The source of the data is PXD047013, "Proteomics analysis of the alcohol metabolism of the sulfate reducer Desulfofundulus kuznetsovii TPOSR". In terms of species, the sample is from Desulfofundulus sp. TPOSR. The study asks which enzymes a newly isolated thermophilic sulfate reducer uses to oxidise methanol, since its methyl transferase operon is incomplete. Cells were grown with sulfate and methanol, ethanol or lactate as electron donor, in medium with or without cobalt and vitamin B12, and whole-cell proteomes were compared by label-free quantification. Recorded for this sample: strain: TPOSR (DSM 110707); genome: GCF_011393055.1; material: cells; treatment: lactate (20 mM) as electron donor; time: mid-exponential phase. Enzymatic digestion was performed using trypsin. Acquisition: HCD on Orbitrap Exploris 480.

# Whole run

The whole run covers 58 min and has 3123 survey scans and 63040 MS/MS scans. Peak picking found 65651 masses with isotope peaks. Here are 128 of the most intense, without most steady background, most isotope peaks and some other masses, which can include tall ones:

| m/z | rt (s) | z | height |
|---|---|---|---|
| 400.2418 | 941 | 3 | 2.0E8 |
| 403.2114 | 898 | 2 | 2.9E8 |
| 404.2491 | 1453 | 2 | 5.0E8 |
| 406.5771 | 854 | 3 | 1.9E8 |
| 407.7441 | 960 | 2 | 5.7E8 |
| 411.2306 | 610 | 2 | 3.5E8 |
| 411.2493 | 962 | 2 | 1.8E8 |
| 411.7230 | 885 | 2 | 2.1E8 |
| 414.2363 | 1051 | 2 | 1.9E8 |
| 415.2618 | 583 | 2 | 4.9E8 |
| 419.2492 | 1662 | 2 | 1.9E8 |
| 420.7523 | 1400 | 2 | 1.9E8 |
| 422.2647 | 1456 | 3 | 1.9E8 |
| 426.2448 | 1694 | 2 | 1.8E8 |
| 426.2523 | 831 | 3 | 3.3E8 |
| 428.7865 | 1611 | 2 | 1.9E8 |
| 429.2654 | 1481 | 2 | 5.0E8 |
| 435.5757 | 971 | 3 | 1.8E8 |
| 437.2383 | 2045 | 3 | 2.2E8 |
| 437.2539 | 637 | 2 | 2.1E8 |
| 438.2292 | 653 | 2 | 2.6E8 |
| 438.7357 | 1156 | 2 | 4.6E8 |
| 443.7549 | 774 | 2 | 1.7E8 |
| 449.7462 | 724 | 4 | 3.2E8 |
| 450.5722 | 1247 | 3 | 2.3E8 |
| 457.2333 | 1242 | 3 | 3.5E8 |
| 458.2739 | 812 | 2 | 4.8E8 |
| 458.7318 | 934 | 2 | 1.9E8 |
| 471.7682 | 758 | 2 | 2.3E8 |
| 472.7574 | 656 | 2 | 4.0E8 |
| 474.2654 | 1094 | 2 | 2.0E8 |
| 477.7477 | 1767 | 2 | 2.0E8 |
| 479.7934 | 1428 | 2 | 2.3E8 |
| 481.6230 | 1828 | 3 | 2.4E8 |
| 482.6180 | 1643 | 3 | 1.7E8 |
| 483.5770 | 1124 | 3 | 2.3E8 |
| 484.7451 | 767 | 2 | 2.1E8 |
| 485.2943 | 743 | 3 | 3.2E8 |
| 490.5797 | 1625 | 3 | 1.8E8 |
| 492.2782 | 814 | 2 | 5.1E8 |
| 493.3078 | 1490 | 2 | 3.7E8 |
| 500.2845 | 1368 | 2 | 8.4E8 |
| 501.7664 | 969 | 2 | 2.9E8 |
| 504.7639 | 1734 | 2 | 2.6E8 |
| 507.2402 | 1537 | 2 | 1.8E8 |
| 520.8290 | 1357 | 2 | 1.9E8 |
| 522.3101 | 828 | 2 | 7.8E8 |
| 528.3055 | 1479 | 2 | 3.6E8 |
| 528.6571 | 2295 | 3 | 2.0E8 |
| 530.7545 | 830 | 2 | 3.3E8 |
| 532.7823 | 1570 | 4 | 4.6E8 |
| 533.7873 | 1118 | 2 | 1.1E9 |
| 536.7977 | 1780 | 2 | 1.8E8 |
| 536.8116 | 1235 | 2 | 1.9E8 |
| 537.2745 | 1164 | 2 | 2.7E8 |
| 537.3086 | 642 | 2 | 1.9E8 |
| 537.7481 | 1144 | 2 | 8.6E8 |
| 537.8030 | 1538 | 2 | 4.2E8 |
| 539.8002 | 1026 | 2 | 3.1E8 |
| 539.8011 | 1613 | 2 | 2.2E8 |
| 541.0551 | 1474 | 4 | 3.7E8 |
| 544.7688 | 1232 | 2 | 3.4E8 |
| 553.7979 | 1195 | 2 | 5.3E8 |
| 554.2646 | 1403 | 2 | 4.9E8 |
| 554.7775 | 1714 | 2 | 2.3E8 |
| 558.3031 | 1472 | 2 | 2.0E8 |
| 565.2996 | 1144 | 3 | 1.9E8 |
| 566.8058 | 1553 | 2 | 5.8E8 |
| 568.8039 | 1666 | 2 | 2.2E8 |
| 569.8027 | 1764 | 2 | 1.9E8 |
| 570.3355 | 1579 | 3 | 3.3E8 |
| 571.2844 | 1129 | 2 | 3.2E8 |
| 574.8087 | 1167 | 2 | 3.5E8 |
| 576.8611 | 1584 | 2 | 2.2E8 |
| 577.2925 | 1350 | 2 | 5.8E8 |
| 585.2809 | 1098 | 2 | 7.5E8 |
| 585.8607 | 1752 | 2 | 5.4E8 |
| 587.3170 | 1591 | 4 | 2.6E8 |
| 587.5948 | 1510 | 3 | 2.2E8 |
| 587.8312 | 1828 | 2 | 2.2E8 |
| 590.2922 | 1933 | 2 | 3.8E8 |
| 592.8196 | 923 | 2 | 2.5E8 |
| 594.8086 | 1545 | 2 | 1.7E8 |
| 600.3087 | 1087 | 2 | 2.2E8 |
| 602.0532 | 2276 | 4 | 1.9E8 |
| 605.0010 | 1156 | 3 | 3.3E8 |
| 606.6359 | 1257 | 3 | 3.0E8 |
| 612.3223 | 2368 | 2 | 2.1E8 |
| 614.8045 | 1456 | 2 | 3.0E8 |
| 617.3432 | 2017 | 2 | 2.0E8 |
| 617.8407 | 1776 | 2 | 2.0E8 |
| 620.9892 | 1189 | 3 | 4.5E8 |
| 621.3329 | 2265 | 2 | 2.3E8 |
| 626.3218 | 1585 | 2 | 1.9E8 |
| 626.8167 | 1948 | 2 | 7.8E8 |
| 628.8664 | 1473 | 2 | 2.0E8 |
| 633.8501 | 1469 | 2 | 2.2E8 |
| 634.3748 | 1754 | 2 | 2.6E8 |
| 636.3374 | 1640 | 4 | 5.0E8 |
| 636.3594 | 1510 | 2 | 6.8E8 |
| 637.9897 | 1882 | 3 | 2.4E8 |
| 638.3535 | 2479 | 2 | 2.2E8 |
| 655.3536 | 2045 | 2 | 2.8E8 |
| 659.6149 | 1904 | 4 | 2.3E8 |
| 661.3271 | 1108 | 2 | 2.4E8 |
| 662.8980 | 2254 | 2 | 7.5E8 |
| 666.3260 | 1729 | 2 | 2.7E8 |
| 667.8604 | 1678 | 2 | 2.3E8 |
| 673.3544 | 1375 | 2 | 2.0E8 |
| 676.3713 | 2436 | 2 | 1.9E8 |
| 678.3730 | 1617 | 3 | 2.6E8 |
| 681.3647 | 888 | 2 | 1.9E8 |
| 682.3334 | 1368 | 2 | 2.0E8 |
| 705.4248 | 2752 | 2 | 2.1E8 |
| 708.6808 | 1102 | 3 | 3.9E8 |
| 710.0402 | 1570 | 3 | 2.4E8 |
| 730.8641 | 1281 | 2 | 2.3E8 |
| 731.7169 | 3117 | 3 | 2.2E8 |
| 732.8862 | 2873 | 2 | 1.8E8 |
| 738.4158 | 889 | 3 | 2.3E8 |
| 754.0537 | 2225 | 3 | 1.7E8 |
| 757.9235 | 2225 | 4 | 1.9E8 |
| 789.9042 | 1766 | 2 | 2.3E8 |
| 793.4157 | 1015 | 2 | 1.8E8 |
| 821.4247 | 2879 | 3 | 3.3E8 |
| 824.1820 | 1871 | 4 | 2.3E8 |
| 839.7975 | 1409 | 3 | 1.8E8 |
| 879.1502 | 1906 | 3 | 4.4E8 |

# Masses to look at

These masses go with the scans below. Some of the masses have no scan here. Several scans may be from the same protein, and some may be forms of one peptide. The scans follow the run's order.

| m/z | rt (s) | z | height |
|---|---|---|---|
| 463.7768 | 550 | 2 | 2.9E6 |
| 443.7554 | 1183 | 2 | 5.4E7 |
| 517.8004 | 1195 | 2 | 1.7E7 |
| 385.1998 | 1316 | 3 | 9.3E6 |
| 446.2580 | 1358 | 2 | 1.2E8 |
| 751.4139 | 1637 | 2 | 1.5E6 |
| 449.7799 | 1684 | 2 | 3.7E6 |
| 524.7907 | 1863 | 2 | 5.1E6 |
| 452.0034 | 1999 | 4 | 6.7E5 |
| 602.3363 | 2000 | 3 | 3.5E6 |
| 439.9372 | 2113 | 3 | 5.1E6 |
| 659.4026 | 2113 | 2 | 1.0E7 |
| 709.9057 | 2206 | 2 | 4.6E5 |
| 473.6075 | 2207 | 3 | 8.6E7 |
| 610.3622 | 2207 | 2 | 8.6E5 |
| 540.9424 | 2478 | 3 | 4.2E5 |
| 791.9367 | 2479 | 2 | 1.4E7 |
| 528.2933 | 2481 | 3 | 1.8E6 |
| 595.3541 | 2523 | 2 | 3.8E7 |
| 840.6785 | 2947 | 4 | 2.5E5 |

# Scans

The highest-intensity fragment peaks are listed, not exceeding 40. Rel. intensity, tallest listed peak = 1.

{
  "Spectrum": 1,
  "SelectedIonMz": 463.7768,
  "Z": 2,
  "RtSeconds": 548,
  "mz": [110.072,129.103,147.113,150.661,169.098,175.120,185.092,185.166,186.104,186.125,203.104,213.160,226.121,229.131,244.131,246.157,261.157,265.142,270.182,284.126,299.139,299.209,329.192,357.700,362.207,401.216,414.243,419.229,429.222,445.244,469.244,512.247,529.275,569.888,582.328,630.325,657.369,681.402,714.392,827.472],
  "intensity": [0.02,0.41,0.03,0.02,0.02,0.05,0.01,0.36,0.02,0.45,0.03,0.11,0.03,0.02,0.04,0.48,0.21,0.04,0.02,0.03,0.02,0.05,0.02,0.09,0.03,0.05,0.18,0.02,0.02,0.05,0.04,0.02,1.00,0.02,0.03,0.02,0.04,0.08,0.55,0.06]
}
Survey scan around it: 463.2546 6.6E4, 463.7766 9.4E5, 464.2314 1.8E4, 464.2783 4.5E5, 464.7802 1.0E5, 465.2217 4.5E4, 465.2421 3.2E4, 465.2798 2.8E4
Assignments:
y1 +R	175.120
y2 +A	246.157
y5 +PAD	529.275
y5^2+	265.142
y6 +K	657.369
y6^2+	329.192
y7 +G	714.392
y7^2+	357.700
y8 +L	827.472
y8^2+	414.243
b2 +VL	213.160
b3 +G	270.182
b7	681.402
y2-NH3	229.131
y5-NH3	512.247
a2	185.166
internal PA	169.098
internal GK	186.125
internal PAD	284.126
internal LGK	299.209
Ranked matches:
1. VLGKPADAR (0.99)
Source protein: dTTP/UTP pyrophosphatase (SAMN02745219_01496, A0A1M6FK10, Desulfofundulus thermosubterraneus)

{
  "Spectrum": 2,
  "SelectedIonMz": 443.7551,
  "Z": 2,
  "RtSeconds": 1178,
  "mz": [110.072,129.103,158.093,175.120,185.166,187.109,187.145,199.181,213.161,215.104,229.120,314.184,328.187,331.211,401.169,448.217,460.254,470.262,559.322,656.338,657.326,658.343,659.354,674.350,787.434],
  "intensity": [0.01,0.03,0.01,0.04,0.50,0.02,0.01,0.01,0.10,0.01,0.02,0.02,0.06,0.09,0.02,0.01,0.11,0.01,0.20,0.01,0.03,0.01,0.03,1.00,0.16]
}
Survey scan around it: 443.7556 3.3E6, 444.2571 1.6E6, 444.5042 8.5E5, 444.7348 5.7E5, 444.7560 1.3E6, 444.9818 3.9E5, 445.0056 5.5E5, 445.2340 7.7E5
Assignments:
y1 +R	175.120
y3 +GV	331.211
y4 +E	460.254
y5 +V	559.322
y6 +D	674.350
y7 +I	787.434
b2 +VI	213.161
b3 +D	328.187
y1-NH3	158.093
y3-NH3	314.184
y6-H2O	656.338
y6-NH3	657.326
a2	185.166
internal DV-CO	187.109
internal DV	215.104
internal ID	229.120
internal DVEG	401.169
Ranked matches:
1. VIDVEGVR (0.99)
Source protein: Large ribosomal subunit protein uL10 (rplJ, A0A1M6LZF4, Desulfofundulus thermosubterraneus)

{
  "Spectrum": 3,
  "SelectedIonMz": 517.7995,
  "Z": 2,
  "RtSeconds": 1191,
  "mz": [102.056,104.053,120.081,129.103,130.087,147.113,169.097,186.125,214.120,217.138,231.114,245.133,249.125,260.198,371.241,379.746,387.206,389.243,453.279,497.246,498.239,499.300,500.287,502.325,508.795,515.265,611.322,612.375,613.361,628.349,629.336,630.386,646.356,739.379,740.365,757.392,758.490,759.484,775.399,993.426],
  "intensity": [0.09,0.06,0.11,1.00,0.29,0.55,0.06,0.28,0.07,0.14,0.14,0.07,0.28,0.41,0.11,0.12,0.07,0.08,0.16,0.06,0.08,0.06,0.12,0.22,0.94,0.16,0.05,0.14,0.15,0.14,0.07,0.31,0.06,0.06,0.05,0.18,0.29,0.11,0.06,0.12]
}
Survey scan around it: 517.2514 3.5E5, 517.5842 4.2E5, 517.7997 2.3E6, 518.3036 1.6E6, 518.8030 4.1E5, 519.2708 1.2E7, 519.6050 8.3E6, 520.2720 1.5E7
Assignments:
y1 +K	147.113
y2 +I	260.198
y3 +E	389.243
y4 +L	502.325
y5 +Q	630.386
y6 +K	758.490
y6^2+	379.746
y7^2+ +F	453.279
b5	646.356
b6 +E	775.399
y1-H2O	129.103
y1-NH3	130.087
y5-H2O	612.375
y5-NH3	613.361
b3-H2O	387.206
b4-H2O	515.265
b5-H2O	628.349
b5-NH3	629.336
b6-H2O	757.392
a1	102.056
a2	249.125
parent-H2O^2+	508.795
imm(F)	120.081
Ranked matches:
1. EFKQLEIK (0.99)
Source protein: Large ribosomal subunit protein uL10 (rplJ, A0A1M6LZF4, Desulfofundulus thermosubterraneus)

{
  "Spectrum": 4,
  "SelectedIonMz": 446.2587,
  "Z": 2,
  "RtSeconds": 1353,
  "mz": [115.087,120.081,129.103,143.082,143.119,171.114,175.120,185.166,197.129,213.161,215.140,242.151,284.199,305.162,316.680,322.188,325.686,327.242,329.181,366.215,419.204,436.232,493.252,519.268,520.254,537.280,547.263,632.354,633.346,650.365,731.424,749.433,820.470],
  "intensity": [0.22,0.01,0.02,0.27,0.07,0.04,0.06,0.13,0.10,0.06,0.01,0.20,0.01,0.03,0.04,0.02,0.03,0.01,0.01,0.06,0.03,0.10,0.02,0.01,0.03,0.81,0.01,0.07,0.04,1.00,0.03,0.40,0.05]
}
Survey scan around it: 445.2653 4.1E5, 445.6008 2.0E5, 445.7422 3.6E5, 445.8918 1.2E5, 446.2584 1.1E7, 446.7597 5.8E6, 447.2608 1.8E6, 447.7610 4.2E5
Assignments:
y1 +R	175.120
y2 +F	322.188
y3 +N	436.232
y4 +T	537.280
y5 +L	650.365
y5^2+	325.686
y6 +V	749.433
y7 +A	820.470
b2 +AA	143.082
b3 +V	242.151
y2-NH3	305.162
y3-NH3	419.204
y4-H2O	519.268
y4-NH3	520.254
y5-H2O	632.354
y5-H2O^2+	316.680
y6-H2O	731.424
y6-H2O^2+	366.215
a2	115.087
internal AV-CO	143.119
internal AV	171.114
internal VL-CO	185.166
internal LT-H2O	197.129
internal VL	213.161
internal LT	215.140
internal AVL	284.199
internal LTN	329.181
imm(F)	120.081
Ranked matches:
1. AAVLTNFR (0.99)
Source protein: Large ribosomal subunit protein uL10 (rplJ, A0A1M6LZF4, Desulfofundulus thermosubterraneus)

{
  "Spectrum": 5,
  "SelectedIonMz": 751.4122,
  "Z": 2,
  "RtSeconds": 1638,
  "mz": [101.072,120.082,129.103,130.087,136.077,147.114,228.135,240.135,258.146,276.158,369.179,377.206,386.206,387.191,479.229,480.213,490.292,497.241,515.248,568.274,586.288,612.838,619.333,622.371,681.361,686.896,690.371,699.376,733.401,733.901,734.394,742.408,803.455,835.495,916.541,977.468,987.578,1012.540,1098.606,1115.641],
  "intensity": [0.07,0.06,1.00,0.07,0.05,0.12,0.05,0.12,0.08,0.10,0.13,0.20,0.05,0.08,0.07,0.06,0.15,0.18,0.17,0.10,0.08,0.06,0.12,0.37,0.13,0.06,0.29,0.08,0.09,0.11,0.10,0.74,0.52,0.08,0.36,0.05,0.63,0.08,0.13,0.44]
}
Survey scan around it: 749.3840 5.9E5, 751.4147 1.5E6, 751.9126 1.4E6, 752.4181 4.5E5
Assignments:
y1 +K	147.114
y2 +E	276.158
y3 +T	377.206
y4 +L	490.292
y5 +E	619.333
y6 +A	690.371
y7 +L	803.455
y8 +I	916.541
y9 +A	987.578
y10 +Q	1115.641
y11^2+ +K	622.371
y12^2+ +E	686.896
b3 +EEK	387.191
b4 +Q	515.248
b5 +A	586.288
b6 +I	699.376
b9 +LAE	1012.540
y1-H2O	129.103
y1-NH3	130.087
y2-H2O	258.146
y10-NH3	1098.606
b3-H2O	369.179
b4-H2O	497.241
b5-H2O	568.274
b6-H2O	681.361
parent-H2O^2+	742.408
internal EKQ	386.206
imm(Q)	101.072
Ranked matches:
1. EEKQAILAELTEK (0.99)
Source protein: Large ribosomal subunit protein uL10 (rplJ, A0A1M6LZF4, Desulfofundulus thermosubterraneus)

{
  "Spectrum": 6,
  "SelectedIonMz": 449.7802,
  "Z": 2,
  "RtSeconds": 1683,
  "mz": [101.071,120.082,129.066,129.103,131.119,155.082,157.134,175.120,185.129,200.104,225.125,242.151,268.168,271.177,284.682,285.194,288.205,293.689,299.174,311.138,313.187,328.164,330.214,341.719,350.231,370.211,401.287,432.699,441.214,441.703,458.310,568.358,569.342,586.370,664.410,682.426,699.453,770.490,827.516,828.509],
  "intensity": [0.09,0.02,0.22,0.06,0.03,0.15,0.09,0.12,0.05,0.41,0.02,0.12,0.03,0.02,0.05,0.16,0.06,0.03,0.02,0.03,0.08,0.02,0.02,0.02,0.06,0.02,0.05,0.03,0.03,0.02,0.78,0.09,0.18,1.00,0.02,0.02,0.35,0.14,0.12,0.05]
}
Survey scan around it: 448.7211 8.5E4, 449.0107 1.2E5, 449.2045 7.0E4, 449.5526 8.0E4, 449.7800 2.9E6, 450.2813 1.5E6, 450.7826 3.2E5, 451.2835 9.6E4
Assignments:
y1 +R	175.120
y2 +L	288.205
y3 +L	401.287
y4 +G	458.310
y5 +Q	586.370
y5^2+	293.689
y6 +L	699.453
y6^2+	350.231
y7 +A	770.490
y8 +G	827.516
b2 +AG	129.066
b3 +A	200.104
b4 +L	313.187
y2-NH3	271.177
y5-NH3	569.342
y6-NH3	682.426
y6-NH3^2+	341.719
a2	101.071
a4	285.194
internal AL-CO	157.134
internal AL	185.129
internal LQ	242.151
internal LQG	299.174
internal GALQ	370.211
Ranked matches:
1. AGALQGLLR (0.99)
Source protein: Large ribosomal subunit protein uL10 (rplJ, A0A1M6LZF4, Desulfofundulus thermosubterraneus)

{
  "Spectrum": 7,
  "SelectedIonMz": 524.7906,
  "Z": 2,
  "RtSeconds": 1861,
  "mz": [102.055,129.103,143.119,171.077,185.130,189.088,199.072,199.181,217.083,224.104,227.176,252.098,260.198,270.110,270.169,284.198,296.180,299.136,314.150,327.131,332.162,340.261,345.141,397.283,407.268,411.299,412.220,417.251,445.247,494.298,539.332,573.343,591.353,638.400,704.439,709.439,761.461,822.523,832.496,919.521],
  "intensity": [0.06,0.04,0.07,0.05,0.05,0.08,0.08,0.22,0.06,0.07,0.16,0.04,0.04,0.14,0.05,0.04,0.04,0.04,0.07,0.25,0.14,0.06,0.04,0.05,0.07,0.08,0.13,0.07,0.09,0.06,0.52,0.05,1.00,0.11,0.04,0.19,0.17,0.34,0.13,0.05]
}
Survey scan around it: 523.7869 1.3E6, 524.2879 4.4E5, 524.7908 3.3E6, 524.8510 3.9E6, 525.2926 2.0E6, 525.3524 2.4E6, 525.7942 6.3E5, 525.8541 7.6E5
Assignments:
y2 +LK	260.198
y3 +F	407.268
y4 +S	494.298
y5 +P	591.353
y5^2+	296.180
y6 +I	704.439
y7 +G	761.461
y8 +A	832.496
y9 +S	919.521
b2 +ES	217.083
b4 +AG	345.141
y1-H2O	129.103
y5-H2O	573.343
b2-H2O	199.072
b3-H2O	270.110
b4-H2O	327.131
a1	102.055
a2	189.088
internal PSF-H2O	314.150
internal PSF	332.162
internal IPSF	445.247
Ranked matches:
1. ESAGIPSFLK (0.99)
Source protein: CO-methylating acetyl-CoA synthase corrinoid iron-sulfur protein large subunit (SAMN02745219_00979, A0A1M6DNA6, Desulfofundulus thermosubterraneus)

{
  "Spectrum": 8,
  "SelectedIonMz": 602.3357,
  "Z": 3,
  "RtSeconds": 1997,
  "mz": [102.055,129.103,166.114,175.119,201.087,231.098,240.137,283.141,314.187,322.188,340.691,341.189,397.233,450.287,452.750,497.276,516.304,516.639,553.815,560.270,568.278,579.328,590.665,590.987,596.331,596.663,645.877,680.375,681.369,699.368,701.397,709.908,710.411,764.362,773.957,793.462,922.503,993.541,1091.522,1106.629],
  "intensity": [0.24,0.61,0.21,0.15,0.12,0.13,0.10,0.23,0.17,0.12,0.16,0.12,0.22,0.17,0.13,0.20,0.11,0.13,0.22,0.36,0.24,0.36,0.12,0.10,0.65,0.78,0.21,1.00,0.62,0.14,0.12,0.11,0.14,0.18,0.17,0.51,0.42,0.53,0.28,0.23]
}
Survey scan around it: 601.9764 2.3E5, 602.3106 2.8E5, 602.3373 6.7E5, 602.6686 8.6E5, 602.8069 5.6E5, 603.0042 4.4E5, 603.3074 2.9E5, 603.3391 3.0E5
Relative to scan 5, this peptide measures about 303.18 Da heavier. The peaks in common include that scan's b6. Moved by the same mass: scan 5's y1 to 450.287 (y3 here), y2 to 579.328 (y4 here), y3 to 680.375 (y5 here), y4 to 793.462 (y6 here), y5 to 922.503 (y7 here).
Assignments:
y1 +R	175.119
y2 +F	322.188
y3 +K	450.287
y4 +E	579.328
y5 +T	680.375
y5^2+	340.691
y6 +L	793.462
y6^2+	397.233
y7 +E	922.503
y8 +A	993.541
y8^2+	497.276
y9 +L	1106.629
y9^2+	553.815
y11^2+ +AI	645.877
y12^2+ +Q	709.908
y13^2+ +K	773.957
y13^3+	516.304
b6	699.368
y7-H2O^2+	452.750
y12-NH3^2+	701.397
b5-H2O	568.278
a1	102.055
a2	231.098
parent-H2O^3+	596.331
parent-NH3^3+	596.663
internal AE	201.087
y13^3+ iso1	516.639
y12^2+ iso1	710.411
Ranked matches:
1. EEKQAILAELTEKFR (0.99)
Source protein: Large ribosomal subunit protein uL10 (rplJ, A0A1M6LZF4, Desulfofundulus thermosubterraneus)

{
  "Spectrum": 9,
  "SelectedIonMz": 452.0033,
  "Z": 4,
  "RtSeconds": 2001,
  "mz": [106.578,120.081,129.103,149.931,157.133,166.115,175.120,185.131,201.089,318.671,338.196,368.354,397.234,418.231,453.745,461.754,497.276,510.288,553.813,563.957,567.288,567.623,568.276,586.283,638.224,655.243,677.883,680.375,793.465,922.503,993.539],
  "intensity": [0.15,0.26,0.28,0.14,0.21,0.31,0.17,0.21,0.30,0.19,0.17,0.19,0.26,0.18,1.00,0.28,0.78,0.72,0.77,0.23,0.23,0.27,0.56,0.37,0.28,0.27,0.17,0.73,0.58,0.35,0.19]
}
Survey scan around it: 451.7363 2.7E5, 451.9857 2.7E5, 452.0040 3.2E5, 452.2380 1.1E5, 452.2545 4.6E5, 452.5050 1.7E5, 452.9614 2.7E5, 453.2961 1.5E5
The same neutral mass as scan 8, in a different charge state and at about the same time. Recurring here: scan 8's y1, y5, y6, y6^2+, y7, y8, y8^2+ and y9^2+.
Assignments:
y1 +R	175.120
y5	680.375
y6 +L	793.465
y6^2+	397.234
y7 +E	922.503
y7^2+	461.754
y8 +A	993.539
y8^2+	497.276
y9^2+ +L	553.813
b5	586.283
b5-H2O	568.276
internal AE	201.089
imm(F)	120.081
Ranked matches:
1. EEKQAILAELTEKFR (0.99)
Source protein: Large ribosomal subunit protein uL10 (rplJ, A0A1M6LZF4, Desulfofundulus thermosubterraneus)

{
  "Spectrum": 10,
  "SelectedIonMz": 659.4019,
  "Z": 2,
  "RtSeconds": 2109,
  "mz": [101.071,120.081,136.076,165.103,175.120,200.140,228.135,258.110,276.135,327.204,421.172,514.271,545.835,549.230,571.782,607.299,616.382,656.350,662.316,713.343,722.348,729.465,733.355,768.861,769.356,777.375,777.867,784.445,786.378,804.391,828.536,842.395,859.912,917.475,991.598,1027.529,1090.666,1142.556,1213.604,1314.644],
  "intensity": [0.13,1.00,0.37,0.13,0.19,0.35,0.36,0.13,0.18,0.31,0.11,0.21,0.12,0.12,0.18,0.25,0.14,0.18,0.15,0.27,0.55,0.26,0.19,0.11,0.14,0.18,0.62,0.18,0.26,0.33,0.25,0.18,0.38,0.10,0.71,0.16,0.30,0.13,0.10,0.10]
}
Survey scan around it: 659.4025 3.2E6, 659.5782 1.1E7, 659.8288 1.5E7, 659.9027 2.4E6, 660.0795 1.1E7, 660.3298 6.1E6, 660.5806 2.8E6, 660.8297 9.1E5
Assignments:
y5	616.382
y6 +L	729.465
y7 +V	828.536
y8 +Y	991.598
y9 +V	1090.666
y9^2+	545.835
b2 +NL	228.135
b3 +V	327.204
a2	200.140
imm(Y)	136.076
Ranked matches:
1. NLVYVLEAIRK (0.99)
Source protein: Large ribosomal subunit protein uL10 (rplJ, A0A1M6LZF4, Desulfofundulus thermosubterraneus)

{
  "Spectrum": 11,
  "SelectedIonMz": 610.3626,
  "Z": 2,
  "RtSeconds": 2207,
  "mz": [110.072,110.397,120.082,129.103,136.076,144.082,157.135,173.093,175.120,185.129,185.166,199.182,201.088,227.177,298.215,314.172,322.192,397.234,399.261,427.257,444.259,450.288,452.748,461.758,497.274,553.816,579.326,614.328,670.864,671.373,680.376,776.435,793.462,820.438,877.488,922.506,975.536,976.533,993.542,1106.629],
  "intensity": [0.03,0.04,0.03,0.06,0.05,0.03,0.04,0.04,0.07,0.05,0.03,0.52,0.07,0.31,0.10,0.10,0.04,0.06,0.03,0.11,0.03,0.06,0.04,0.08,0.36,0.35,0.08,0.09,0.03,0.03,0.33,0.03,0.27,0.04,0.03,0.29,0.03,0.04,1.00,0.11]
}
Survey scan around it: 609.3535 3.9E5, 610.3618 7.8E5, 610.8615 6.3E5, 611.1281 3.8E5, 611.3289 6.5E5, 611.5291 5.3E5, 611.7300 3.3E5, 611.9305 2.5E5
Relative to scan 9, this peptide measures about 585.27 Da lighter. Shared peaks include that scan's y5, y6, y6^2+, y7, y7^2+, y8, y8^2+ and y9^2+.
Assignments:
y1 +R	175.120
y2 +F	322.192
y3 +K	450.288
y4 +E	579.326
y5 +T	680.376
y6 +L	793.462
y6^2+	397.234
y7 +E	922.506
y7^2+	461.758
y8 +A	993.542
y8^2+	497.274
y9 +L	1106.629
y9^2+	553.816
b2 +IL	227.177
b3 +A	298.215
b4 +E	427.257
y6-NH3	776.435
y7-H2O^2+	452.748
y8-H2O	975.536
a2	199.182
a4	399.261
internal LA-CO	157.135
internal AE-CO	173.093
internal LA	185.129
internal AE	201.088
internal LAE	314.172
imm(F)	120.082
y8-H2O iso1	976.533
Ranked matches:
1. ILAELTEKFR (0.90)
Source protein: Large ribosomal subunit protein uL10 (rplJ, A0A1M6LZF4, Desulfofundulus thermosubterraneus)

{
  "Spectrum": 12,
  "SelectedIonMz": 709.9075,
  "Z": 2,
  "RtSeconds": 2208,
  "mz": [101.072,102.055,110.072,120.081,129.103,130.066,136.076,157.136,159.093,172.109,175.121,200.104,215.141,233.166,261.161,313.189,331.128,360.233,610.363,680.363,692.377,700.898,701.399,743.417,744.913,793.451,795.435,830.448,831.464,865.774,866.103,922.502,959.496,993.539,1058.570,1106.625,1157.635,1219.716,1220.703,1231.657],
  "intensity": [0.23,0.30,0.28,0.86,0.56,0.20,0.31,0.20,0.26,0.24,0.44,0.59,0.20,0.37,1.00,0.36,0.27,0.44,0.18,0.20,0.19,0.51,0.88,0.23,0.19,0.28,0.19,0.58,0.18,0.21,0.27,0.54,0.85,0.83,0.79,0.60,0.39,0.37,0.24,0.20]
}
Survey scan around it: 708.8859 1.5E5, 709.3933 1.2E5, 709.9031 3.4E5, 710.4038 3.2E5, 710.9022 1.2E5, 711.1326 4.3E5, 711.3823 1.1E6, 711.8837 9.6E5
Compared with scan 11, the neutral mass is about 199.09 Da heavier. The two peak together, so the shorter may have broken off the longer in the ion source. Recurring here: scan 11's y1, y5, y6, y7, y8 and y9.
Assignments:
y1 +R	175.121
y5	680.363
y6 +L	793.451
y7 +E	922.502
y8 +A	993.539
y9 +L	1106.625
y10 +I	1219.716
y10^2+	610.363
b2 +QA	200.104
b3 +I	313.189
a1	101.072
a2	172.109
parent-H2O^2+	700.898
parent-NH3^2+	701.399
internal LT	215.141
imm(E)	102.055
imm(F)	120.081
Ranked matches:
1. QAILAELTEKFR (0.99)
Source protein: Large ribosomal subunit protein uL10 (rplJ, A0A1M6LZF4, Desulfofundulus thermosubterraneus)

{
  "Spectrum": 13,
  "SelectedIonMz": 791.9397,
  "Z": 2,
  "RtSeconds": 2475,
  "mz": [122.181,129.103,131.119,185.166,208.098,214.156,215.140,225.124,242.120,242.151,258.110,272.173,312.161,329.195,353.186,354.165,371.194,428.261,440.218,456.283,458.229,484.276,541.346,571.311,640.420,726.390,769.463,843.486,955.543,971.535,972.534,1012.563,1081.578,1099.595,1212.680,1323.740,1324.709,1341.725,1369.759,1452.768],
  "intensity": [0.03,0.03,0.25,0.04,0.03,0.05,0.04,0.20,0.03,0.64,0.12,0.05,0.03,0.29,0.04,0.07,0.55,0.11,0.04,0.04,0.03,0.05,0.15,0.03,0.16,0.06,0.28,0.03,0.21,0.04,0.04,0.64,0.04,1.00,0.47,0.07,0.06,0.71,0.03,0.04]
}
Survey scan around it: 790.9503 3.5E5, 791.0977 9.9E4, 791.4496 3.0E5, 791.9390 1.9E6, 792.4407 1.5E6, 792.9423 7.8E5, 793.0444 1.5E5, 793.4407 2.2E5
Assignments:
y2 +PR	272.173
y3 +G	329.195
y4 +V	428.261
y5 +L	541.346
y6 +V	640.420
y7 +E	769.463
y8 +W	955.543
y9 +G	1012.563
y10 +S	1099.595
y11 +L	1212.680
y12 +E	1341.725
b2 +LQ	242.151
b3 +E	371.194
b4 +L	484.276
b5 +S	571.311
y10-H2O	1081.578
y13-NH3	1452.768
y13-H2O^2+	726.390
b2-NH3	225.124
b3-H2O	353.186
b3-NH3	354.165
a2	214.156
a4	456.283
internal QE	258.110
internal QELS	458.229
Ranked matches:
1. LQELSGWEVLVGPR (0.99)
Source protein: CO-methylating acetyl-CoA synthase corrinoid iron-sulfur protein large subunit (SAMN02745219_00979, A0A1M6DNA6, Desulfofundulus thermosubterraneus)

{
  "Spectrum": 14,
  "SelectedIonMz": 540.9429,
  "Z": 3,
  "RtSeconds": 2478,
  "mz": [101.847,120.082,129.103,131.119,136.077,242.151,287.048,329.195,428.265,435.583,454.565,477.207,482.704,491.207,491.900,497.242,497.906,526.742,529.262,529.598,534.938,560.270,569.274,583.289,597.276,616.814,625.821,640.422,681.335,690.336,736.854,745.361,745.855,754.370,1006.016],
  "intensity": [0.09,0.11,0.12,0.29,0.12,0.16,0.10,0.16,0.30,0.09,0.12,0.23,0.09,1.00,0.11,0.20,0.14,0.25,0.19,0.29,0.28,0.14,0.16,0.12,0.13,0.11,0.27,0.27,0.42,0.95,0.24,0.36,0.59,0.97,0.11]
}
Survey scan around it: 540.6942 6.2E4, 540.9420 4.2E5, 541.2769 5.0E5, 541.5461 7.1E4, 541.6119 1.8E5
Against scan 13, the neutral mass is about 37.94 Da heavier. Recurring here: scan 13's b2, y3, y4 and y6.
Assignments:
y3 +GPR	329.195
y4 +V	428.265
y6 +VL	640.422
y8^2+ +WE[Cation:Ca]	497.242
y10^2+ +SG	569.274
y11^2+ +L	625.821
y12^2+ +E	690.336
y13^2+ +Q	754.370
b2 +LQ	242.151
y10-H2O^2+	560.270
y11-H2O^2+	616.814
y12-H2O^2+	681.335
y13-H2O^2+	745.361
y13-NH3^2+	745.855
parent-H2O^3+	534.938
Ranked matches:
1. LQELSGWEVLVGPR, carrying a calcium ion in place of two protons (+37.947 Da) at an undetermined site (0.90)
Source protein: CO-methylating acetyl-CoA synthase corrinoid iron-sulfur protein large subunit (SAMN02745219_00979, A0A1M6DNA6, Desulfofundulus thermosubterraneus)

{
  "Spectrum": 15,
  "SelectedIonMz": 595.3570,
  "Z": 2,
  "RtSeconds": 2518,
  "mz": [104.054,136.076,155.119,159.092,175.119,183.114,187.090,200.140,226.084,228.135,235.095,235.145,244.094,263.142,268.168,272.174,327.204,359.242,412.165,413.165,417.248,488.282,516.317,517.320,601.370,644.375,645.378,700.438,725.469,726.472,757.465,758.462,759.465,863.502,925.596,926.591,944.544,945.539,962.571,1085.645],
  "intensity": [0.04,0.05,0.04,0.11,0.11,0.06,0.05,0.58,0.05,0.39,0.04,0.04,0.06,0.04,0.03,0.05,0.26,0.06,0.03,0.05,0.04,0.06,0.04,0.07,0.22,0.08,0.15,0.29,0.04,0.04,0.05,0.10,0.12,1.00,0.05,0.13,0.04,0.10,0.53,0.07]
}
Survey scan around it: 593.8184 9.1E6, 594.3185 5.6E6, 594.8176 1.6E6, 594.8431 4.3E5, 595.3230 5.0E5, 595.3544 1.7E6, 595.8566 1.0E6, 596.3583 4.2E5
Relative to scan 10, this peptide measures about 128.09 Da lighter. The peaks in common include that scan's b2 and b3. Shifted by that mass: that scan's y5 to 488.282 (y4 here), y6 to 601.370 (y5 here), y7 to 700.438 (y6 here), y8 to 863.502 (y7 here), y9 to 962.571 (y8 here).
Assignments:
y1 +R	175.119
y3 +AI	359.242
y4 +E	488.282
y5 +L	601.370
y6 +V	700.438
y7 +Y	863.502
y8 +V	962.571
b2 +NL	228.135
b3 +V	327.204
y8-NH3	945.539
a2	200.140
internal VY-CO	235.145
internal VY	263.142
imm(Y)	136.076
Ranked matches:
1. NLVYVLEAIR (0.90)
Source protein: Large ribosomal subunit protein uL10 (rplJ, A0A1M6LZF4, Desulfofundulus thermosubterraneus)
Apparently also in the isolation window: ENWLQVLER [z=2] - b2 244.094, y3 417.248, y4 516.317, y5 644.375, y6 757.465

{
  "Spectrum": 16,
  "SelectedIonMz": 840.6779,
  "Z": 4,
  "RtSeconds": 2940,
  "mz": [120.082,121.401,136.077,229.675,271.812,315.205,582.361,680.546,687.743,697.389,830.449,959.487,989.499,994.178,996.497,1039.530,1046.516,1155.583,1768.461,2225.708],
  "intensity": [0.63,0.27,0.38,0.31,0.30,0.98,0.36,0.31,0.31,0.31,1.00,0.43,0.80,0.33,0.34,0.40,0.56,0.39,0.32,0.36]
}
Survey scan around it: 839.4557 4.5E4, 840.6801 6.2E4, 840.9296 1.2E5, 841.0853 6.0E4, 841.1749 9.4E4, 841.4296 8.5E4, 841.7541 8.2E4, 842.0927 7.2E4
Assignments:
y3 +PAK	315.205
y6 +PVA	582.361
y7 +D	697.389
y9 +YE	989.499
y10 +G	1046.516
b11	1039.530
imm(F)	120.082
imm(Y)	136.077
Ranked matches:
1. LAANEAGLEGLDPYLEGPTAIAFGYEDPVAPAK (0.60)
2. another sequence or form (0.40)
Source protein: Large ribosomal subunit protein uL10 (rplJ, A0A1M6LZF4, Desulfofundulus thermosubterraneus), if the peptide is right

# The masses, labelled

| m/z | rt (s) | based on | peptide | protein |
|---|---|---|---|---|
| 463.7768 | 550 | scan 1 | VLGKPADAR | dTTP/UTP pyrophosphatase (A0A1M6FK10) |
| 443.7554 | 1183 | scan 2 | VIDVEGVR | rplJ |
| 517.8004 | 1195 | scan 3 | EFKQLEIK | rplJ |
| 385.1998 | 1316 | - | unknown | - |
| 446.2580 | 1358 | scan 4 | AAVLTNFR | rplJ |
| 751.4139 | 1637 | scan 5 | EEKQAILAELTEK | rplJ |
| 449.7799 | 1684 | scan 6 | AGALQGLLR | rplJ |
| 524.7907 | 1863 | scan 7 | ESAGIPSFLK | CO-methylating acetyl-CoA synthase corrinoid iron-sulfur protein large subunit (A0A1M6DNA6) |
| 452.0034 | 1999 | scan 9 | EEKQAILAELTEKFR | rplJ |
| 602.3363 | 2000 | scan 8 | EEKQAILAELTEKFR | rplJ |
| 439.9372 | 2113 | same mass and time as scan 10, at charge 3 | NLVYVLEAIRK | rplJ |
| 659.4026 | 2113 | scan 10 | NLVYVLEAIRK | rplJ |
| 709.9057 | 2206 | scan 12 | QAILAELTEKFR | rplJ |
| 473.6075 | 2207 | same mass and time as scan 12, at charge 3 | QAILAELTEKFR | rplJ |
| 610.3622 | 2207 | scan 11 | ILAELTEKFR | rplJ |
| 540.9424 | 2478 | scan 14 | LQELSGWEVLVGPR, carrying a calcium ion in place of two protons (+37.947 Da) at an undetermined site | CO-methylating acetyl-CoA synthase corrinoid iron-sulfur protein large subunit (A0A1M6DNA6) |
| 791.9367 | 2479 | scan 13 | LQELSGWEVLVGPR | CO-methylating acetyl-CoA synthase corrinoid iron-sulfur protein large subunit (A0A1M6DNA6) |
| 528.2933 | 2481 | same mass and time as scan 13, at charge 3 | LQELSGWEVLVGPR | CO-methylating acetyl-CoA synthase corrinoid iron-sulfur protein large subunit (A0A1M6DNA6) |
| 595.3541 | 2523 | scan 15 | NLVYVLEAIR | rplJ |
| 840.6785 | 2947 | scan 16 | LAANEAGLEGLDPYLEGPTAIAFGYEDPVAPAK (uncertain) | rplJ, if the peptide is right |

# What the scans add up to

- Scans 2, 3, 4, 5, 6, 8, 9, 10, 11, 12 and 15: 10 peptides of Large ribosomal subunit protein uL10 (rplJ, A0A1M6LZF4, Desulfofundulus thermosubterraneus). These scans cover residues 5-19, 23-30, 101-108, 116-123 and 150-169 of its 177 residues. Scan 16 may belong here too.
- Scans 7, 13 and 14: 2 peptides of CO-methylating acetyl-CoA synthase corrinoid iron-sulfur protein large subunit (SAMN02745219_00979, A0A1M6DNA6, Desulfofundulus thermosubterraneus). These scans cover residues 417-440 of its 445 residues.